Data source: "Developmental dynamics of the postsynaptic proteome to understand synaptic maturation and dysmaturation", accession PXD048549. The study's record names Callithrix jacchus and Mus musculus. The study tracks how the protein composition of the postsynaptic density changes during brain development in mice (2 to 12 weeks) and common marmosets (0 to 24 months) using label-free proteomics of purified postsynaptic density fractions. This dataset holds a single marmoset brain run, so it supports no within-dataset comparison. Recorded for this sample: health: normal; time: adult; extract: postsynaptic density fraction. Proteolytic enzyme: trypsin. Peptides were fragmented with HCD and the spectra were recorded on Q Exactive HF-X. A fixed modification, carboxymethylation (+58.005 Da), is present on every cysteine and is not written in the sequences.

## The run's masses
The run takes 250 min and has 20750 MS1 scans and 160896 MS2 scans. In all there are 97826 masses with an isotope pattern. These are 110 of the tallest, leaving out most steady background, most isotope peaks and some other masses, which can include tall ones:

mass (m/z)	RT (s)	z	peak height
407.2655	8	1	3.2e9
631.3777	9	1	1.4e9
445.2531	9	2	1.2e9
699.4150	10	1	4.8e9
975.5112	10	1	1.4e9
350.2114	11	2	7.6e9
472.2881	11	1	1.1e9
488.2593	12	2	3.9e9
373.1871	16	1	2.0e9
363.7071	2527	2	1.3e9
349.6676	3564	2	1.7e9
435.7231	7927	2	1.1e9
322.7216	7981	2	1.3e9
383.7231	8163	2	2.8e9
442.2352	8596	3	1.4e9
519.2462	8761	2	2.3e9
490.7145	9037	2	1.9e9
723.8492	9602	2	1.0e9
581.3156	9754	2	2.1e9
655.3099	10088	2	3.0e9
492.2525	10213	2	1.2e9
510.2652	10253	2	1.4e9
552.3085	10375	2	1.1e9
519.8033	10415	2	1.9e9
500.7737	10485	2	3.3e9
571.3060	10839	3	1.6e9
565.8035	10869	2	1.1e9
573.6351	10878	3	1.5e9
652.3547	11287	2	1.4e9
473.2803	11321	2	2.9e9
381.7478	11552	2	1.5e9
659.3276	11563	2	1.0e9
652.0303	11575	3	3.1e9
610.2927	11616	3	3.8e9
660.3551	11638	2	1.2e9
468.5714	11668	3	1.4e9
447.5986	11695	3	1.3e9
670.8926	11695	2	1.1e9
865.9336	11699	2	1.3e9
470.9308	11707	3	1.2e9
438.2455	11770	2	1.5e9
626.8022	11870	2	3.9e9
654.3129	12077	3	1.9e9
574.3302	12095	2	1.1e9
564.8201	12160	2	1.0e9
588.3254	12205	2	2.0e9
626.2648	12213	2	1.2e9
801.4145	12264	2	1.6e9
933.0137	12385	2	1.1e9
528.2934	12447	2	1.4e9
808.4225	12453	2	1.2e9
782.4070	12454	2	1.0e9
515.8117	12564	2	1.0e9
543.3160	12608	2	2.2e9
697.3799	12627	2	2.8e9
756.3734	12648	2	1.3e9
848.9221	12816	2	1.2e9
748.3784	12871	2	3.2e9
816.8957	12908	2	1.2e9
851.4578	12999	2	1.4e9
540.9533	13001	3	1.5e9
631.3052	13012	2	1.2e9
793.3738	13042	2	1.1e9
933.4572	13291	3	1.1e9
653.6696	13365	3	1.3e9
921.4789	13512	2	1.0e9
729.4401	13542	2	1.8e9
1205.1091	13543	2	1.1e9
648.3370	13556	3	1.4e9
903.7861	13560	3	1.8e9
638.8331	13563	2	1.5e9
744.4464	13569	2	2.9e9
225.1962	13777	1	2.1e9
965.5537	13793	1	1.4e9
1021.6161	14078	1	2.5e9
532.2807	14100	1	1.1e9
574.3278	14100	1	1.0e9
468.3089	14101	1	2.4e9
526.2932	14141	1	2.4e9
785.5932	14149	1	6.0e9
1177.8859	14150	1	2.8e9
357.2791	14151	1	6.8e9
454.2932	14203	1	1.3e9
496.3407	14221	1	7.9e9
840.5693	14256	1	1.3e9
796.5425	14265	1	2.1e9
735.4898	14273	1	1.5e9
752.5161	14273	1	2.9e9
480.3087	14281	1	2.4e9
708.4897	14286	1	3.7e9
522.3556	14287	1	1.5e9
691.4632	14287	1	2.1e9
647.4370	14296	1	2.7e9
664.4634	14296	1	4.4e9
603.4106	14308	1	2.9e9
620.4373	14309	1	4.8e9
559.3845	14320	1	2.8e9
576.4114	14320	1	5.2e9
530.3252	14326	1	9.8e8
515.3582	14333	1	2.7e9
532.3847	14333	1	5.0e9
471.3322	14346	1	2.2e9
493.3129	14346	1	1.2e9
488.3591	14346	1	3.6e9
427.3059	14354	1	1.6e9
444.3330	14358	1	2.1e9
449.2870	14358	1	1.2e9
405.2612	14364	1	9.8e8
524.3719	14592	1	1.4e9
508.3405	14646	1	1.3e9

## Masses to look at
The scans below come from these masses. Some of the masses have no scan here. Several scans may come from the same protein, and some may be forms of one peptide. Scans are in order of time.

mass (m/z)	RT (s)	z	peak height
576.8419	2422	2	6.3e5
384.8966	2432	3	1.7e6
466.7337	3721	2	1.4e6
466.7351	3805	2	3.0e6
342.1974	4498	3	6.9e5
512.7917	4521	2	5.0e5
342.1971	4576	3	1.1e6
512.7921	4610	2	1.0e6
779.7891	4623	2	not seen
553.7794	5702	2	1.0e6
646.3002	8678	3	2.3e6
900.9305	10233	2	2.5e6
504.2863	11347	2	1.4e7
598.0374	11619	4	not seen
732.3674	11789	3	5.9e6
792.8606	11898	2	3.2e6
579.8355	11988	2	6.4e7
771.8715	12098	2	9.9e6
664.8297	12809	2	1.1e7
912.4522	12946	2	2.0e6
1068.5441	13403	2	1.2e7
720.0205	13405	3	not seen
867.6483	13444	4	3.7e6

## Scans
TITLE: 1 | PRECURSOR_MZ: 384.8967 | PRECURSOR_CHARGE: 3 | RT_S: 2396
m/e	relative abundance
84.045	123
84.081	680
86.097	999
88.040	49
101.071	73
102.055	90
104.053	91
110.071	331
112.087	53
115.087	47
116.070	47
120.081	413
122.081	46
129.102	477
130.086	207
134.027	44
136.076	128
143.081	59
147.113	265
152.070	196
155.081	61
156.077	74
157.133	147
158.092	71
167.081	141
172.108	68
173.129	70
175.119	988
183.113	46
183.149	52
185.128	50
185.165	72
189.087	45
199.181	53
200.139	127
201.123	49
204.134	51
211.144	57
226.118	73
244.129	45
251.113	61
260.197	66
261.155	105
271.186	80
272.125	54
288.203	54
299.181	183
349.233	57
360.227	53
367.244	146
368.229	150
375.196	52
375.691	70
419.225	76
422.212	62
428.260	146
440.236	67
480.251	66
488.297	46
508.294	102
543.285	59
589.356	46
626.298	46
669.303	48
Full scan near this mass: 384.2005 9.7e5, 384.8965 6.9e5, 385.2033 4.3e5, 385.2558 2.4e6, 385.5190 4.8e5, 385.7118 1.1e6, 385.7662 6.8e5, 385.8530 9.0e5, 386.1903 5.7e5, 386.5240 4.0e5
First choice: KLLEHLSGAGK
Conf.: fairly high, 90%
Lower-ranked matches: none
Protein: ATP-dependent 6-phosphofructokinase (PFKP, F6UP74)
Annotated peaks:
- 84.045: imm(E-18)
- 84.081: imm(K-17)
- 86.097: imm(L/I)
- 102.055: imm(E)
- 110.071: imm(H)
- 129.102: y1-18
- 130.086: y1-17
- 147.113: y1
- 204.134: y2
- 419.225: y5

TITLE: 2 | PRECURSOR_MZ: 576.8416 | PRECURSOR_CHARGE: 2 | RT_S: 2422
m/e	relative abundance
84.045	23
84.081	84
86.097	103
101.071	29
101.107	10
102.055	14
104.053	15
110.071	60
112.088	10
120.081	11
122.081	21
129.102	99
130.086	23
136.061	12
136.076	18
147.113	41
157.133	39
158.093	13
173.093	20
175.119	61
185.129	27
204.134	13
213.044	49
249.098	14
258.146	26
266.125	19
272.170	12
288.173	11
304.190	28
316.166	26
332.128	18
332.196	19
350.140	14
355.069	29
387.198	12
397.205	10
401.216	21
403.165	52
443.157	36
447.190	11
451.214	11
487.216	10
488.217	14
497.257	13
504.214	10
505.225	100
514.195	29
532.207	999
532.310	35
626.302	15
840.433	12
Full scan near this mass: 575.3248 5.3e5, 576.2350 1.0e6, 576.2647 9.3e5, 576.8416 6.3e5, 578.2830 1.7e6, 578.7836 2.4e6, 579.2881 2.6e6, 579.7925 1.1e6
First choice: KLLEHLSGAGK
Conf.: fairly high, 90%
Lower-ranked matches: none
Protein: ATP-dependent 6-phosphofructokinase (PFKP, F6UP74)
Annotated peaks:
- 84.045: imm(E-18)
- 84.081: imm(K-17)
- 86.097: imm(L/I)
- 101.107: a1
- 102.055: imm(E)
- 110.071: imm(H)
- 129.102: y1-18
- 130.086: y1-17
- 147.113: y1
- 204.134: y2
- 258.146: y3-17
- 332.196: y4
- 401.216: y5-18
- 532.310: y6

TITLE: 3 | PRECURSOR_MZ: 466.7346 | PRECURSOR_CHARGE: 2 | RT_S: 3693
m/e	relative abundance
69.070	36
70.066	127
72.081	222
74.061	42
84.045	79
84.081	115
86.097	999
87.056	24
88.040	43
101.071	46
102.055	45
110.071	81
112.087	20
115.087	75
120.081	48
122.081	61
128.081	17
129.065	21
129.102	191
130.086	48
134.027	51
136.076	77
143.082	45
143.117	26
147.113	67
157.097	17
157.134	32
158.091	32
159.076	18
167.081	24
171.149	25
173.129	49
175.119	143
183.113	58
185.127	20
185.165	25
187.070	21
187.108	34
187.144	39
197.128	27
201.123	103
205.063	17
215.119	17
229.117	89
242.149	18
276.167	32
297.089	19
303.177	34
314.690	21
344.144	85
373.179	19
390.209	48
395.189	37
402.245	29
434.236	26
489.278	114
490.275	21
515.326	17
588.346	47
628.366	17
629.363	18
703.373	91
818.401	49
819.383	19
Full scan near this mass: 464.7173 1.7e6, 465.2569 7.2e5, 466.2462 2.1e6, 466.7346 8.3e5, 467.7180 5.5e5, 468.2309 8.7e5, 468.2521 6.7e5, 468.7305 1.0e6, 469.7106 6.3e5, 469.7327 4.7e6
First choice: AACNLVQR
Conf.: high, 99%
Lower-ranked matches: none
Protein: ATP-dependent 6-phosphofructokinase (PFKP, F6UP74)
Annotated peaks:
- 72.081: imm(V)
- 84.045: imm(Q-17)
- 86.097: imm(L/I)
- 87.056: imm(N)
- 101.071: imm(Q)
- 112.087: imm(R-17)
- 115.087: a2
- 143.082: b2
- 158.091: y1-17
- 175.119: y1
- 303.177: y2
- 402.245: y3
- 515.326: y4
- 629.363: y5
Apparently also in the isolation window: IDDVVNTR/2 at m/z 466.25, with b2 229.117, y2 276.167, b3 344.144, y3 390.209, y4 489.278, y5 588.346, y6 703.373, y7 818.401

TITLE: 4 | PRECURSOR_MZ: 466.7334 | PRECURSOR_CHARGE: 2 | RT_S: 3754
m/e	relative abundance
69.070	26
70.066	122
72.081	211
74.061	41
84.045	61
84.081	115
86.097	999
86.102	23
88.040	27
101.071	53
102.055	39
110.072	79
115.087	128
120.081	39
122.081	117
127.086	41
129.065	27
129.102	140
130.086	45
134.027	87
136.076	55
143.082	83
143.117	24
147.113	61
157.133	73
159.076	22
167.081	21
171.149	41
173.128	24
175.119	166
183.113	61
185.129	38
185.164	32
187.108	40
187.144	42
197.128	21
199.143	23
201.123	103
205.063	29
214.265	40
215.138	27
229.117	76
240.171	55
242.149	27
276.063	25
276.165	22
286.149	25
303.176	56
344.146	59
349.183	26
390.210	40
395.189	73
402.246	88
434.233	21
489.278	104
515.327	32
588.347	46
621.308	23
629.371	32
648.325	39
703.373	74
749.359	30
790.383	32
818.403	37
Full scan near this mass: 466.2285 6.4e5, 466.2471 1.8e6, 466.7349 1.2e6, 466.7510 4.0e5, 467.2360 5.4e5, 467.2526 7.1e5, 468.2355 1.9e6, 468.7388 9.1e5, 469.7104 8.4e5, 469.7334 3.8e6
The same precursor as scan 3. Recurring here: that scan's b2, y1, y2, y3, y4 and y5.
First choice: AACNLVQR
Conf.: high, 99%
Lower-ranked matches: none
Protein: ATP-dependent 6-phosphofructokinase (PFKP, F6UP74)
Annotated peaks:
- 72.081: imm(V)
- 84.045: imm(Q-17)
- 86.097: imm(L/I)
- 101.071: imm(Q)
- 115.087: a2
- 143.082: b2
- 175.119: y1
- 276.063: internal CN
- 286.149: y2-17
- 303.176: y2
- 402.246: y3
- 515.327: y4
- 629.371: y5
- 790.383: y6
Apparently also in the isolation window: IDDVVNTR/2 at m/z 466.25, with b2 229.117, y2 276.165, b3 344.146, y3 390.210, y4 489.278, y5 588.347, y6 703.373, y7 818.403

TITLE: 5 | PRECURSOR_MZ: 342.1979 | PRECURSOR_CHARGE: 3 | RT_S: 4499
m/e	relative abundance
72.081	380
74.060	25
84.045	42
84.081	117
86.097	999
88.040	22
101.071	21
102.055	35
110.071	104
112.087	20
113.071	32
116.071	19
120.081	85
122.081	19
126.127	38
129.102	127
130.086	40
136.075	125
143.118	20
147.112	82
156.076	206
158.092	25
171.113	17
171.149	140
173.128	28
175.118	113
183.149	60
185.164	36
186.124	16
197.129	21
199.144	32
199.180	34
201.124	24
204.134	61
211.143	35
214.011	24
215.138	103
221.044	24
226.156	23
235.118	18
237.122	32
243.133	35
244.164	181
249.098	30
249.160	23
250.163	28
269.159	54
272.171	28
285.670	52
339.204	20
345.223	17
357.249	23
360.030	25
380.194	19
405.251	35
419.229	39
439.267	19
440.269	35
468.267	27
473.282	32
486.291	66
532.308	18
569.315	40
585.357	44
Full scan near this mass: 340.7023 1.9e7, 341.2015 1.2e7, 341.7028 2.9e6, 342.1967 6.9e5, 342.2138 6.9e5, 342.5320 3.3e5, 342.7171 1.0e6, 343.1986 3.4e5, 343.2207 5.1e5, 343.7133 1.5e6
Against scan 1, the neutral mass is about 128.10 Da lighter. Recurring here: that scan's y1, y2 and y5.
First choice: LLEHLSGAGK
Conf.: fairly high, 90%
Lower-ranked matches: none
Protein: ATP-dependent 6-phosphofructokinase (PFKP, F6UP74)
Annotated peaks:
- 74.060: y1^2+
- 84.045: imm(E-18)
- 84.081: imm(K-17)
- 86.097: imm(L/I)
- 102.055: imm(E)
- 110.071: imm(H)
- 129.102: y1-18
- 130.086: y1-17
- 147.112: y1
- 186.124: y2-18
- 199.180: a2
- 204.134: y2
- 380.194: internal LEH
- 419.229: y5
- 532.308: y6

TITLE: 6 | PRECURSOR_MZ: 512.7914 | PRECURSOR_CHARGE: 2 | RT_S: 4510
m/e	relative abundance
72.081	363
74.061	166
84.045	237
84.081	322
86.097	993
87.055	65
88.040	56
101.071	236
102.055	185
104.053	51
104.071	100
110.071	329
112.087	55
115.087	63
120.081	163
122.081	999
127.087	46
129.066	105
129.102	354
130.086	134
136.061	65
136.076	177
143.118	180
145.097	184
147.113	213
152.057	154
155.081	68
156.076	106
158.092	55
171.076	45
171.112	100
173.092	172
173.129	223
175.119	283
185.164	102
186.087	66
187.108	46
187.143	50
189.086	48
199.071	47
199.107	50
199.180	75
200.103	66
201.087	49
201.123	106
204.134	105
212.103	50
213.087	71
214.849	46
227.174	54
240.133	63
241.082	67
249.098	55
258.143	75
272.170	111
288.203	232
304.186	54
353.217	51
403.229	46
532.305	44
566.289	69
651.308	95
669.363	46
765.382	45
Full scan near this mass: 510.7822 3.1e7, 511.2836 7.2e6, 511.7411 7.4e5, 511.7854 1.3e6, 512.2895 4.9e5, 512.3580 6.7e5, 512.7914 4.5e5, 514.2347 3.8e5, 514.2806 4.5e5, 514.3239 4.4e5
Same neutral mass as scan 5, at another charge and at about the same time. Shared peaks include that scan's y1, y2 and y6.
First choice: LLEHLSGAGK
Conf.: high, 99%
Lower-ranked matches: none
Protein: ATP-dependent 6-phosphofructokinase (PFKP, F6UP74)
Annotated peaks:
- 84.045: imm(E-18)
- 84.081: imm(K-17)
- 86.097: imm(L/I)
- 102.055: imm(E)
- 110.071: imm(H)
- 129.102: y1-18
- 130.086: y1-17
- 147.113: y1
- 186.087: internal GAG
- 187.108: y2-17
- 199.180: a2
- 204.134: y2
- 227.174: b2
- 258.143: y3-17
- 532.305: y6
- 669.363: y7

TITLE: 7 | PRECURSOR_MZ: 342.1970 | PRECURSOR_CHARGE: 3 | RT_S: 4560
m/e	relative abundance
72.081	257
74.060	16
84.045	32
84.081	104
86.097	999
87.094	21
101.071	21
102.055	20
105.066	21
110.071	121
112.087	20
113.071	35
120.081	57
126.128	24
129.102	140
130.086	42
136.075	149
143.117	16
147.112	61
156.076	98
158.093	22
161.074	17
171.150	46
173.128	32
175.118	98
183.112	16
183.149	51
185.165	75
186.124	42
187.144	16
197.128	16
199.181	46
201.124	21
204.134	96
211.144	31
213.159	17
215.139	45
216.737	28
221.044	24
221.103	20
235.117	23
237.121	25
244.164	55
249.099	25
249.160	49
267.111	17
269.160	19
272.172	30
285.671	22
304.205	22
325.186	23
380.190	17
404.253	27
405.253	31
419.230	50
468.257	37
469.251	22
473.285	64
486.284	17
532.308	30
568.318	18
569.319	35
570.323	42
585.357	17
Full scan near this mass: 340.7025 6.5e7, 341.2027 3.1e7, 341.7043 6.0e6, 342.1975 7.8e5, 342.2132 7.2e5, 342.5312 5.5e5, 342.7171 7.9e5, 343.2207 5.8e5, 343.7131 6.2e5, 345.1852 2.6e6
The same neutral mass as scan 6, in a different charge state. Shared peaks include that scan's y1, y2 and y6.
First choice: LLEHLSGAGK
Conf.: fairly high, 90%
Lower-ranked matches: none
Protein: ATP-dependent 6-phosphofructokinase (PFKP, F6UP74)
Annotated peaks:
- 74.060: y1^2+
- 84.045: imm(E-18)
- 84.081: imm(K-17)
- 86.097: imm(L/I)
- 102.055: imm(E)
- 110.071: imm(H)
- 129.102: y1-18
- 130.086: y1-17
- 147.112: y1
- 186.124: y2-18
- 199.181: a2
- 204.134: y2
- 380.190: internal LEH
- 532.308: y6

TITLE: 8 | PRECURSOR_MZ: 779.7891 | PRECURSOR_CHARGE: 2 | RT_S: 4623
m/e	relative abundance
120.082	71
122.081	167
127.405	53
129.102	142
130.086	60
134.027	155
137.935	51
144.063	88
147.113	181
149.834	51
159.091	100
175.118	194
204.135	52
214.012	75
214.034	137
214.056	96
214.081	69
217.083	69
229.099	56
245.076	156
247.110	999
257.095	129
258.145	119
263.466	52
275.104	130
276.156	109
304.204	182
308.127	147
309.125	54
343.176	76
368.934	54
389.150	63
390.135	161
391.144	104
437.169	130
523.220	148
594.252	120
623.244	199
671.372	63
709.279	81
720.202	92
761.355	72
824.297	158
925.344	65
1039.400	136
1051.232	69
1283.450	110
First choice: CLDENTDDASQCK as its M+1 isotope
Conf.: high, 99%
Lower-ranked matches: none
Protein: Cytochrome c oxidase assembly factor 6 homolog (COA6, F6R8D7)
Annotated peaks:
- 129.102: y1-18
- 130.086: y1-17
- 134.027: a1
- 147.113: y1
- 245.076: internal DE
- 247.110: a2
- 257.095: b2-18
- 275.104: b2
- 308.127: y2
- 390.135: b3
- 523.220: y4
- 594.252: y5
- 709.279: y6
- 824.297: y7
- 925.344: y8
- 1039.400: y9
- 1283.450: y11

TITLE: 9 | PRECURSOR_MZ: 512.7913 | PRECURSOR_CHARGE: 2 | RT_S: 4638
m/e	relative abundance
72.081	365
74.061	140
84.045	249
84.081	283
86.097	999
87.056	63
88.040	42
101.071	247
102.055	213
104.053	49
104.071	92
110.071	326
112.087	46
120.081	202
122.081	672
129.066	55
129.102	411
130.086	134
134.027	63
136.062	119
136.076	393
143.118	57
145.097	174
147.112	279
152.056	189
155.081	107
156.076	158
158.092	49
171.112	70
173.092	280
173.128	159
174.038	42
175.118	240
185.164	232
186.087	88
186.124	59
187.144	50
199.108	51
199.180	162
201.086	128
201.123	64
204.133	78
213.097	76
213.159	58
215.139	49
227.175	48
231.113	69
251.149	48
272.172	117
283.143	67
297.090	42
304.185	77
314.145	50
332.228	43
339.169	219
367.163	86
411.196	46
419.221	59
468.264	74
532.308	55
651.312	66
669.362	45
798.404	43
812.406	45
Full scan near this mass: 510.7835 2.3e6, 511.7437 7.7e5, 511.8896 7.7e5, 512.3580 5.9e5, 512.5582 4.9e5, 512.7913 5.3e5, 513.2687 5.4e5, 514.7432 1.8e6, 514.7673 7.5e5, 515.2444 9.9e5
Same precursor as scan 6, but 2 min later. Recurring here: scan 6's b2, y1, y2, y6 and y7.
First choice: LLEHLSGAGK
Conf.: high, 99%
Lower-ranked matches: none
Protein: ATP-dependent 6-phosphofructokinase (PFKP, F6UP74)
Annotated peaks:
- 84.045: imm(E-18)
- 84.081: imm(K-17)
- 86.097: imm(L/I)
- 102.055: imm(E)
- 110.071: imm(H)
- 129.102: y1-18
- 130.086: y1-17
- 147.112: y1
- 186.087: internal GAG
- 186.124: y2-18
- 199.180: a2
- 204.133: y2
- 227.175: b2
- 419.221: y5
- 532.308: y6
- 669.362: y7
- 798.404: y8

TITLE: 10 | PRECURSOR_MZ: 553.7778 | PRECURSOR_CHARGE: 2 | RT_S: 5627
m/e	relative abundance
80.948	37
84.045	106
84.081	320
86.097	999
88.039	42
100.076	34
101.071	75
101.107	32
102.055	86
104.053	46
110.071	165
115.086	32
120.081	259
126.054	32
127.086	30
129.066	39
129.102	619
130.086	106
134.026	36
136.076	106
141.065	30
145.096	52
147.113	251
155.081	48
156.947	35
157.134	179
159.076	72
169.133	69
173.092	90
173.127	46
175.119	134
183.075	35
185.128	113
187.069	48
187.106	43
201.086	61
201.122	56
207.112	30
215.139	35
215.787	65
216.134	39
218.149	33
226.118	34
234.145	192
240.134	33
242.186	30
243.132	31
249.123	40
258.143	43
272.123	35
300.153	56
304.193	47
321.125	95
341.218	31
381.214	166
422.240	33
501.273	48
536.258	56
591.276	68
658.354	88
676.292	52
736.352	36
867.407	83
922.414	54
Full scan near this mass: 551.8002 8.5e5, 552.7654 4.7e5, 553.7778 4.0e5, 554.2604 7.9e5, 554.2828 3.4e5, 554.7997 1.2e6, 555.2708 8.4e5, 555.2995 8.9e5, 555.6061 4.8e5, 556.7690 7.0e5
First choice: LADAAENFQK
Conf.: high, 98%
Lower-ranked matches: none
Protein: Voltage-dependent calcium channel subunit alpha-2/delta-2 isoform c (CACNA2D2, U3EMN7)
Annotated peaks:
- 84.045: imm(E-18)
- 84.081: imm(K-17)
- 86.097: imm(L/I)
- 88.039: imm(D)
- 101.071: imm(Q)
- 101.107: imm(K)
- 102.055: imm(E)
- 120.081: imm(F)
- 129.102: y1-18
- 130.086: y1-17
- 147.113: y1
- 157.134: a2
- 185.128: b2
- 258.143: y2-17
- 272.123: internal AAE
- 300.153: b3
- 422.240: y3
- 736.352: y6
- 922.414: y8

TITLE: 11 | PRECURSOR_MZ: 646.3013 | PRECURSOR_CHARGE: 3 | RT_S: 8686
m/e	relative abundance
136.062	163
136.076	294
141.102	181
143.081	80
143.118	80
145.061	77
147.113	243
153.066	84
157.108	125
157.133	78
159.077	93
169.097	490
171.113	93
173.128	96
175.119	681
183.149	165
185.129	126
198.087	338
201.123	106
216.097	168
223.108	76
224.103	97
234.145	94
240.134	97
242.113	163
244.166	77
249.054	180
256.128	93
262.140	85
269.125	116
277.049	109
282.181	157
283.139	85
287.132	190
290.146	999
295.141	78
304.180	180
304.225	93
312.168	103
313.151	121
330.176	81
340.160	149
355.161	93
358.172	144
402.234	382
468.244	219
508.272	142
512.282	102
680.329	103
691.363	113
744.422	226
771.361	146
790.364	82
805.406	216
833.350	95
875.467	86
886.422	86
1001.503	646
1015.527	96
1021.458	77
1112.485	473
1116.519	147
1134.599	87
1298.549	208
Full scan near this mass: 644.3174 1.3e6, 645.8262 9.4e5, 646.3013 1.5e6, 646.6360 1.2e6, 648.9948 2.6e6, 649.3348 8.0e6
First choice: GSAAAPAIGEPEDGSDLHDK
Conf.: high, 99%
Lower-ranked matches: none
Protein: Small ribosomal subunit protein uS2m (MRPS2, F6TRS0)
Annotated peaks:
- 145.061: b2
- 147.113: y1
- 198.087: b3-18
- 216.097: b3
- 240.134: internal AAP
- 262.140: y2
- 269.125: b4-18
- 282.181: internal PAI
- 287.132: b4
- 330.176: a5
- 340.160: b5-18
- 358.172: b5
- 468.244: internal PAIGE
- 512.282: y4
- 771.361: y7
- 790.364: y15^2+
- 1112.485: y10
- 1298.549: y12

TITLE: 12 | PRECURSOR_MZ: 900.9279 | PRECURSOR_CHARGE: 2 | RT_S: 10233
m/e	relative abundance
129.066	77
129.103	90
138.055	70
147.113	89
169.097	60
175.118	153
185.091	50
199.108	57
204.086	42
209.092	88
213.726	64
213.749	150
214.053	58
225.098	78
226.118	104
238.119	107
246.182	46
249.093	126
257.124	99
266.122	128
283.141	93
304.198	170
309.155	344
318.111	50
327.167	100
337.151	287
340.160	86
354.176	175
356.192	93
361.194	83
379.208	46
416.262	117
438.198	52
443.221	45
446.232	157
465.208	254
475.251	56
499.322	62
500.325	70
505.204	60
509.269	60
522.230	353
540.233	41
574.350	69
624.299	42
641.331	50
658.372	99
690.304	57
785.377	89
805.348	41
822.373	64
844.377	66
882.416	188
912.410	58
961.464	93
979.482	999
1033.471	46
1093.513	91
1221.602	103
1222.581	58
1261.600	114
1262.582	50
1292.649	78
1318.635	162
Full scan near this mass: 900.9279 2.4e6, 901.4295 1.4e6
First choice: EPGAQGPANPPGADVSHSL
Conf.: fairly high, 90%
Lower-ranked matches: none
Protein: Small ribosomal subunit protein uS2m (MRPS2, F6TRS0)
Annotated peaks:
- 129.066: internal GA
- 169.097: internal PA
- 199.108: a2
- 209.092: b2-18
- 225.098: internal SH
- 226.118: internal PGA
- 257.124: internal GAQ
- 309.155: internal NPP
- 337.151: b4-18
- 340.160: internal GPAN
- 354.176: internal PGAQ
- 356.192: y3
- 438.198: internal PPGAD
- 443.221: y4
- 465.208: b5-18
- 522.230: b6-18
- 540.233: b6
- 690.304: b8-18
- 785.377: y8
- 805.348: b9-17
- 822.373: b9
- 882.416: y9
- 961.464: y10-18
- 979.482: y10
- 1093.513: y11
- 1261.600: y13
- 1318.635: y14

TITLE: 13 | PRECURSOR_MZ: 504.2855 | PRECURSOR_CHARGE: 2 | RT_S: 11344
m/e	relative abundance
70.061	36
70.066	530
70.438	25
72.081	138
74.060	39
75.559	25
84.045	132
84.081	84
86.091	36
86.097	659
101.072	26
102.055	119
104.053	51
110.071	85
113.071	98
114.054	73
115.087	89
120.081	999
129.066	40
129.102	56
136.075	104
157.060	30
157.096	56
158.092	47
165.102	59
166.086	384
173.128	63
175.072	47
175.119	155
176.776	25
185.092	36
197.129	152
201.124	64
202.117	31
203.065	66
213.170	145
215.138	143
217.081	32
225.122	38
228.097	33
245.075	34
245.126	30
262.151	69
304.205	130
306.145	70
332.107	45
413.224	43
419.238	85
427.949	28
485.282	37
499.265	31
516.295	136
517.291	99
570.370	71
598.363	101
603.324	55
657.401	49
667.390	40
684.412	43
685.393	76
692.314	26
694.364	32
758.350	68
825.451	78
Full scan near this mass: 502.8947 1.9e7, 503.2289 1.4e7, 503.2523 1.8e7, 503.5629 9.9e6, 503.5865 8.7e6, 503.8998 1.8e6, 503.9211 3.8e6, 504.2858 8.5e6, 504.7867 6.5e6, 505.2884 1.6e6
First choice: unidentified

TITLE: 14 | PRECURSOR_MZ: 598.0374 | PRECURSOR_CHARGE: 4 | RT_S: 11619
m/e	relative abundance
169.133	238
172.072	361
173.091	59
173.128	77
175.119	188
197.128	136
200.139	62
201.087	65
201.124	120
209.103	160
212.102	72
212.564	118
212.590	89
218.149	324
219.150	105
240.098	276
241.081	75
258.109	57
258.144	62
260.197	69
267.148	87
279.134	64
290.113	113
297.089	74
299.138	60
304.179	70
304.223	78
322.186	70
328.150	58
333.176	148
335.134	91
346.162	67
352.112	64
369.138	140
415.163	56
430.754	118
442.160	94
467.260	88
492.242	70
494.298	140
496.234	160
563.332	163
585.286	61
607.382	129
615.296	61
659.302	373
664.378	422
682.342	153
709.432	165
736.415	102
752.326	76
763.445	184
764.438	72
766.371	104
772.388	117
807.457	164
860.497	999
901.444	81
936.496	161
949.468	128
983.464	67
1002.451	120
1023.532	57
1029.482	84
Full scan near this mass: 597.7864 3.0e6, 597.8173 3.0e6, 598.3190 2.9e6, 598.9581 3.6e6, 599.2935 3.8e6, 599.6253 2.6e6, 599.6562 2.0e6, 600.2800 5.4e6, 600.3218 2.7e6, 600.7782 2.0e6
First choice: AHHWQDNIKEEDILYYDAK as its M+1 isotope
Conf.: high, 99%
Lower-ranked matches: none
Protein: Voltage-dependent calcium channel subunit alpha-2/delta-2 isoform c (CACNA2D2, U3EMN7)
Annotated peaks:
- 200.139: y2-18
- 201.124: y2-17
- 209.103: b2
- 218.149: y2
- 328.150: b3-18
- 333.176: y3
- 346.162: b3
- 442.160: internal YYD
- 492.242: y8-17^2+
- 496.234: y4
- 659.302: y5
- 752.326: b12^2+
- 772.388: y6
- 983.464: y8-17
- 1002.451: b8

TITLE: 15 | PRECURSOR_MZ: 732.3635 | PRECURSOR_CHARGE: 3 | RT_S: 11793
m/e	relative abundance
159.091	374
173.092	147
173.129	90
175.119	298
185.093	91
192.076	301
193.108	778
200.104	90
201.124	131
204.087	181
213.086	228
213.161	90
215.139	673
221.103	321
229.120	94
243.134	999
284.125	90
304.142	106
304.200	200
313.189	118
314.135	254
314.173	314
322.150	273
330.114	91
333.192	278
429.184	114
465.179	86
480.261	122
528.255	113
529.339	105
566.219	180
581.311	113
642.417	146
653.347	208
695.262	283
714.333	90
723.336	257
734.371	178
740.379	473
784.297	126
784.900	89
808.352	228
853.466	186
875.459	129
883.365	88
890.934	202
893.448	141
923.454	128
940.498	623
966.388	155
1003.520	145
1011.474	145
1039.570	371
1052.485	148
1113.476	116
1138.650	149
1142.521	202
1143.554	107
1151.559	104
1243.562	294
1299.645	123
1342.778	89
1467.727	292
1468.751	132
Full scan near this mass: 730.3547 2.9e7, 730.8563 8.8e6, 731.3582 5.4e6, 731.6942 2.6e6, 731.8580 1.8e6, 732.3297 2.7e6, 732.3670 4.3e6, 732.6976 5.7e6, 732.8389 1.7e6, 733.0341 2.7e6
First choice: LEATPDTPACVVSLSGNHAVR
Conf.: high, 99%
Lower-ranked matches: none
Protein: ATP-dependent 6-phosphofructokinase (PFKP, F6UP74)
Annotated peaks:
- 175.119: y1
- 215.139: a2
- 243.134: b2
- 314.135: internal TPD
- 314.173: b3
- 330.114: internal PAC
- 429.184: internal PACV
- 653.347: y6
- 734.371: y14^2+
- 740.379: y7
- 784.900: y15^2+
- 853.466: y8
- 890.934: y17^2+
- 940.498: y9
- 1039.570: y10
- 1299.645: y12
- 1467.727: y14

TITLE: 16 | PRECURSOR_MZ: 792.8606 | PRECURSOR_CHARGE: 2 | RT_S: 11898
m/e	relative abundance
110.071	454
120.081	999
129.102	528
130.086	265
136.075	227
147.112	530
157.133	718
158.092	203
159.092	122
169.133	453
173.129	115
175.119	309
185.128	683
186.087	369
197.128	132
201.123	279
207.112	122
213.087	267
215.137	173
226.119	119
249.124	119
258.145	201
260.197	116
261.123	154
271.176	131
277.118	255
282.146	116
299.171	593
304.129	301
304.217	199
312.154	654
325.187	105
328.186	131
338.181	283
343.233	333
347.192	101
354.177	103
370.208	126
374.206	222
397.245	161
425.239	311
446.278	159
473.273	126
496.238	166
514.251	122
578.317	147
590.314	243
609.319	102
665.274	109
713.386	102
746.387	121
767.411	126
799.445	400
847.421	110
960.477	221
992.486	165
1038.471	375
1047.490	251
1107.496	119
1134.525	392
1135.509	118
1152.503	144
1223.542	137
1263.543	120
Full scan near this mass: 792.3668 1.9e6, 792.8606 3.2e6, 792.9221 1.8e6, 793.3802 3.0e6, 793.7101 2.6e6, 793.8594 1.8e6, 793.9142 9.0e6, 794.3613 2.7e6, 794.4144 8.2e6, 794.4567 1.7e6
First choice: SSFESSCPQQWIK
Conf.: fairly high, 90%
Lower-ranked matches: none
Protein: Cytochrome c oxidase assembly factor 6 homolog (COA6, F6R8D7)
Annotated peaks:
- 120.081: imm(F)
- 129.102: y1-18
- 130.086: y1-17
- 147.112: y1
- 159.092: imm(W)
- 260.197: y2
- 304.129: b3-18
- 354.177: internal PQQ
- 446.278: y3
- 799.445: y6
- 1047.490: y8
- 1134.525: y9

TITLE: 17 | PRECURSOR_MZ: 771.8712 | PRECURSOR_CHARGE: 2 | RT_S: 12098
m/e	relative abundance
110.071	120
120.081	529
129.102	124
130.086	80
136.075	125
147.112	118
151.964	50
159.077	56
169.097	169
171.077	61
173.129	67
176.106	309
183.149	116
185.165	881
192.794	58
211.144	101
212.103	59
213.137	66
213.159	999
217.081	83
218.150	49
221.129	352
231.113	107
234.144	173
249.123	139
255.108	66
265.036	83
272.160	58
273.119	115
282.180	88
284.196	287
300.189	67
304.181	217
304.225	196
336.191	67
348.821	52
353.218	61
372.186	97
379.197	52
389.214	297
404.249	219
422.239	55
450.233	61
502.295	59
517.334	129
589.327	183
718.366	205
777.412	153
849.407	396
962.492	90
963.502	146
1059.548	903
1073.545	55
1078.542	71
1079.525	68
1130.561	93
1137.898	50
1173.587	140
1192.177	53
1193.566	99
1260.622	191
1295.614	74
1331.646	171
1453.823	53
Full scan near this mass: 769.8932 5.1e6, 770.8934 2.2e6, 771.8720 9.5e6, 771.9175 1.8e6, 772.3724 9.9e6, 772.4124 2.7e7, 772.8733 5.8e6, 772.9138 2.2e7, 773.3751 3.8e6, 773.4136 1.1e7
First choice: FTTDDSVCVLGISK
Conf.: high, 99%
Lower-ranked matches: none
Protein: ATP-dependent 6-phosphofructokinase (PFKP, F6UP74)
Annotated peaks:
- 120.081: imm(F)
- 129.102: y1-18
- 130.086: y1-17
- 147.112: y1
- 221.129: a2
- 231.113: b2-18
- 234.144: y2
- 249.123: b2
- 284.196: internal LGI
- 389.214: y7^2+
- 404.249: y4
- 517.334: y5
- 777.412: y7
- 1078.542: y10
- 1193.566: y11

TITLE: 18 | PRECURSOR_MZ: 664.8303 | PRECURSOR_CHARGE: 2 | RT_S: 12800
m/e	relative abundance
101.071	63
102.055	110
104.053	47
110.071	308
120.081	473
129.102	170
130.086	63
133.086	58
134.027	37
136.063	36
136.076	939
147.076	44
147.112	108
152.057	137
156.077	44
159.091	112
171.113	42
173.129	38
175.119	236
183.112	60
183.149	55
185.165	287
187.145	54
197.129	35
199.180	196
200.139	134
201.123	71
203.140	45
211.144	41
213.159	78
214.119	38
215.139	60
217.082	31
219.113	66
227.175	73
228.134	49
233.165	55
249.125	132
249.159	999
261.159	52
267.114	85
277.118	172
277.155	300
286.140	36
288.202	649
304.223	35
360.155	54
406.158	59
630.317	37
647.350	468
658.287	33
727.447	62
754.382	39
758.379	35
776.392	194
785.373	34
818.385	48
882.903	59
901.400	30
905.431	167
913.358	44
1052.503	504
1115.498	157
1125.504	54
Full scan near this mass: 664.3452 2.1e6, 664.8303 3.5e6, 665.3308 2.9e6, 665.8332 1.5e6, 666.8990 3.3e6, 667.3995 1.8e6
First choice: YIFEEPFDIR
Conf.: high, 99%
Lower-ranked matches: none
Protein: ATP-dependent 6-phosphofructokinase (PFKP, F6UP74)
Annotated peaks:
- 102.055: imm(E)
- 120.081: imm(F)
- 136.076: imm(Y)
- 175.119: y1
- 233.165: internal IF-28
- 249.125: internal FE-28
- 249.159: a2
- 261.159: internal IF
- 277.118: internal FE
- 277.155: b2
- 288.202: y2
- 360.155: internal PFD
- 406.158: internal FEE
- 630.317: y5-17
- 647.350: y5
- 758.379: y6-18
- 776.392: y6
- 905.431: y7
- 1052.503: y8

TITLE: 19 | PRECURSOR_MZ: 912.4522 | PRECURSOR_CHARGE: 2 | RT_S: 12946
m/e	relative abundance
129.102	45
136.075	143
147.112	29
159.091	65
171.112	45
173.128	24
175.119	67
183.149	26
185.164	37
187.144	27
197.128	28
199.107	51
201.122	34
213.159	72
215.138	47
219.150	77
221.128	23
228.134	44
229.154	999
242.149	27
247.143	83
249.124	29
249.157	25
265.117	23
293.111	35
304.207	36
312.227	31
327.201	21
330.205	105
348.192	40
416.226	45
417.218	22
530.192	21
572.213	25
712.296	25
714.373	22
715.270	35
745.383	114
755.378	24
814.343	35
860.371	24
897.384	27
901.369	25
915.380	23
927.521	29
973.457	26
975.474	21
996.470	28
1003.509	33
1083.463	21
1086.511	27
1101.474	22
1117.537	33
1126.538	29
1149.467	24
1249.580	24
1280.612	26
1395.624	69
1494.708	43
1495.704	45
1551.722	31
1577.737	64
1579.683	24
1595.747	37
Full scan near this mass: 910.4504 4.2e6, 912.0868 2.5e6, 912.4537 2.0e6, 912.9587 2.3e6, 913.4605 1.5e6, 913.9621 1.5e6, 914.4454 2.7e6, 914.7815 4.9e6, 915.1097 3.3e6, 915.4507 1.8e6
First choice: VFTFSVGQHNYDVTPL
Conf.: high, 99%
Lower-ranked matches: none
Protein: Voltage-dependent calcium channel subunit alpha-2/delta-2 isoform c (CACNA2D2, U3EMN7)
Annotated peaks:
- 136.075: imm(Y)
- 171.112: internal TP-28
- 173.128: internal VT-28
- 199.107: internal TP
- 201.122: internal VT
- 219.150: a2
- 221.128: internal FT-28
- 229.154: y2
- 247.143: b2
- 249.124: internal FT
- 330.205: y3
- 348.192: b3
- 1003.509: b9
- 1086.511: y9
- 1117.537: b10
- 1126.538: y10-17
- 1280.612: b11
- 1395.624: b12
- 1494.708: b13
- 1495.704: b13 13C
- 1577.737: y14
- 1595.747: b14

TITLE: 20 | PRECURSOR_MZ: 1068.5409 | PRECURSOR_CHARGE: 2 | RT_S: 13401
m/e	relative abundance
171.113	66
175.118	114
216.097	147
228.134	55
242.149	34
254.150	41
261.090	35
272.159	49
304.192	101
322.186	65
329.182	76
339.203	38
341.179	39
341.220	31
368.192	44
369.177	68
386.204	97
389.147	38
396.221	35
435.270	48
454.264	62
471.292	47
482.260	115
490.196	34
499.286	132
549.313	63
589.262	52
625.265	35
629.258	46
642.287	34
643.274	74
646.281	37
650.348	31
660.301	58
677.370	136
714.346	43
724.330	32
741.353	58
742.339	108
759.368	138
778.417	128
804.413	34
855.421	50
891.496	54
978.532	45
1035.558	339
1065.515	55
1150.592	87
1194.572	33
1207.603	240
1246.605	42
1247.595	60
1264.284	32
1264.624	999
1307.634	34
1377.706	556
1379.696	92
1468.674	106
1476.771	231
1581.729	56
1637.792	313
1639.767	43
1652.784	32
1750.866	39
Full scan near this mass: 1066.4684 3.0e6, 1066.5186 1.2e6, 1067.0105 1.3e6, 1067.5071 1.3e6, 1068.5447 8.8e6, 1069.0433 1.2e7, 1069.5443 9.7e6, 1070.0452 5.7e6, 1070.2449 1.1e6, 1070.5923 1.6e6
First choice: GITNLCVIGGDGSLTGANLFR
Conf.: medium, 70%
Lower-ranked matches: GITNLCVIGGDGSLTGANIFR - very low, 30%
The sequence fits with Ile and with Leu.
Protein: ATP-dependent 6-phosphofructokinase (PFKP, F6UP74) (or a close relative)
Annotated peaks (first sequence):
- 171.113: b2
- 175.118: y1
- 216.097: internal TN
- 228.134: internal NL
- 254.150: b3-18
- 261.090: internal CV
- 272.159: b3
- 322.186: y2
- 329.182: internal ITN
- 368.192: b4-18
- 369.177: b4-17
- 386.204: b4
- 389.147: internal NLC
- 435.270: y3
- 471.292: a5
- 482.260: b5-17
- 490.196: internal TNLC
- 499.286: b5
- 549.313: y4
- 642.287: b6-18
- 643.274: b6-17
- 660.301: b6
- 677.370: y6
- 741.353: b7-18
- 742.339: b7-17
- 759.368: b7
- 778.417: y7
- 855.421: b8-17
- 891.496: y8
- 978.532: y9
- 1035.558: y10
- 1207.603: y12
- 1246.605: y13-18
- 1247.595: y13-17
- 1264.624: y13
- 1377.706: y14
- 1476.771: y15
- 1637.792: y16
- 1750.866: y17

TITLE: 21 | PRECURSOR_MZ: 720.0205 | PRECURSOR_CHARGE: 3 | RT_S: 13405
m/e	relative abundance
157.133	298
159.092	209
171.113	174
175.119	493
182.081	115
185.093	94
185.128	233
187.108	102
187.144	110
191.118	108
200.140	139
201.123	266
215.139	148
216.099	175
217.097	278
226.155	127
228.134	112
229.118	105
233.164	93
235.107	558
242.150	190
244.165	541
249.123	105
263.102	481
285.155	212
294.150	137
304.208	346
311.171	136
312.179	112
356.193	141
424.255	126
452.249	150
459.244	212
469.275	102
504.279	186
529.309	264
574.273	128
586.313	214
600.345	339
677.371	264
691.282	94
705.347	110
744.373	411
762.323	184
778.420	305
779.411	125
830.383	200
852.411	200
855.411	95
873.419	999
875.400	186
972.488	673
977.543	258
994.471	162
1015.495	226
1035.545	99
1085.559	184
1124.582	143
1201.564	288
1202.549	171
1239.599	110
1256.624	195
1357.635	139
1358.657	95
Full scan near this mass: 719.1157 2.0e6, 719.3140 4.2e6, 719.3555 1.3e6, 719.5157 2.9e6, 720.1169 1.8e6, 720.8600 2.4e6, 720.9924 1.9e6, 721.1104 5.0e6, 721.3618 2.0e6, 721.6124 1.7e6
First choice: GITNLCVIGGDGSLTGANLFR with a sodium ion in place of a proton (+21.982 Da); the site is not settled
Conf.: very low, 30%
Lower-ranked matches: GITNLCVIGGDGSLTGANIFR and a sodium ion in place of a proton (+21.982 Da), position not fixed by the fragments - very low, 10%; something else - low, 60%
The sequence fits with Ile and with Leu.
Protein: ATP-dependent 6-phosphofructokinase (PFKP, F6UP74) (or a close relative), if the peptide is right
Annotated peaks (first sequence):
- 171.113: b2
- 175.119: y1
- 244.165: a3
- 677.371: y6
- 778.420: y7
- 830.383: y16^2+
- 855.411: b8-17
- 994.471: y19^2+
- 1035.545: y10

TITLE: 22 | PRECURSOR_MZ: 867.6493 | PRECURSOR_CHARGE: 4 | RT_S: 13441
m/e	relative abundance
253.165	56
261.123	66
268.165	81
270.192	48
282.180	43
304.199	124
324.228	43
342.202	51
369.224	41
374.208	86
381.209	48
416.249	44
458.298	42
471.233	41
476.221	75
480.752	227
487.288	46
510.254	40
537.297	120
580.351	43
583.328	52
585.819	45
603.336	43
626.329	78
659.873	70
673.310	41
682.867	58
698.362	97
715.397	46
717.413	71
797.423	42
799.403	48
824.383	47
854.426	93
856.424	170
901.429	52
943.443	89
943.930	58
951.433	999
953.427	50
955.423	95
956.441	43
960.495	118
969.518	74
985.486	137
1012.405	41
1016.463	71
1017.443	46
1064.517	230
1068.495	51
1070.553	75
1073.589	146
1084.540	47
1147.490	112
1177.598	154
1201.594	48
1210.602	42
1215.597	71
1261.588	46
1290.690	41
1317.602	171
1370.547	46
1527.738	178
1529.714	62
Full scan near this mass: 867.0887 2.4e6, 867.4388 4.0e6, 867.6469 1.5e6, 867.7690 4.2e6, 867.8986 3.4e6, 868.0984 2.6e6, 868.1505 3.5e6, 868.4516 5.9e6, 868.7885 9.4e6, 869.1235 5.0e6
First choice: YAHLNVVGMVGSIDNDFCGTDMTIGTDSALHR
Conf.: fairly high, 90%
Lower-ranked matches: none
Protein: ATP-dependent 6-phosphofructokinase (PFKP, F6UP74)
Annotated peaks:
- 583.328: y5
- 698.362: b6
- 797.423: b7
- 799.403: y7
- 856.424: y8
- 985.486: b9
- 1017.443: b19-17^2+
- 1070.553: y10
- 1201.594: y11
- 1210.602: b12-18

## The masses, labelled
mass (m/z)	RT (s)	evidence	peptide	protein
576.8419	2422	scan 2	KLLEHLSGAGK	PFKP
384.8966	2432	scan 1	KLLEHLSGAGK	PFKP
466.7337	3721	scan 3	AACNLVQR	PFKP
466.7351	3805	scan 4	AACNLVQR	PFKP
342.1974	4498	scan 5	LLEHLSGAGK	PFKP
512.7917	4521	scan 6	LLEHLSGAGK	PFKP
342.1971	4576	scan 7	LLEHLSGAGK	PFKP
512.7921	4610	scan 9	LLEHLSGAGK	PFKP
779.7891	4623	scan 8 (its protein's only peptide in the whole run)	CLDENTDDASQCK as its M+1 isotope	COA6 (rests on one peptide)
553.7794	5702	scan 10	LADAAENFQK	CACNA2D2
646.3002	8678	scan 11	GSAAAPAIGEPEDGSDLHDK	MRPS2
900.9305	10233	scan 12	EPGAQGPANPPGADVSHSL	MRPS2
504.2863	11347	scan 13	unassigned	-
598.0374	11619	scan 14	AHHWQDNIKEEDILYYDAK as its M+1 isotope	CACNA2D2
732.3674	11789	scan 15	LEATPDTPACVVSLSGNHAVR	PFKP
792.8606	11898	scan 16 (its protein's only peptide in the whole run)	SSFESSCPQQWIK	COA6 (rests on one peptide)
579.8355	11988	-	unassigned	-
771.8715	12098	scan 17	FTTDDSVCVLGISK	PFKP
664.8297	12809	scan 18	YIFEEPFDIR	PFKP
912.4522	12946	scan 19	VFTFSVGQHNYDVTPL	CACNA2D2
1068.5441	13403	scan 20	GITNLCVIGGDGSLTGANLFR (I or L uncertain)	PFKP (or a close relative)
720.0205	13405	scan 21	GITNLCVIGGDGSLTGANLFR with a sodium ion in place of a proton (+21.982 Da) (unlocalised) (only a guess)	PFKP (or a close relative), if the peptide is right
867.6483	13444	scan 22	YAHLNVVGMVGSIDNDFCGTDMTIGTDSALHR	PFKP

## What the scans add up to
- Scans 1, 2, 3, 4, 5, 6, 7, 9, 15, 17, 18, 20 and 22: 8 peptides of ATP-dependent 6-phosphofructokinase (PFKP, F6UP74). These scans cover residues 15-25, 110-138, 162-193, 334-354, 604-613 and 711-724 of its 784 residues. 1 of the peptides could also come from a close relative. Scan 21 may belong here too.
- Scans 8 and 16: 2 peptides of Cytochrome c oxidase assembly factor 6 homolog (COA6, F6R8D7). These scans cover residues 68-80 and 84-96 of its 125 residues.
- Scans 10, 14 and 19: 3 peptides of Voltage-dependent calcium channel subunit alpha-2/delta-2 isoform c (CACNA2D2, U3EMN7). These scans cover residues 133-161 and 419-434 of its 1146 residues.
- Scans 11 and 12: 2 peptides of Small ribosomal subunit protein uS2m (MRPS2, F6TRS0). These scans cover residues 42-61 and 278-296 of its 296 residues.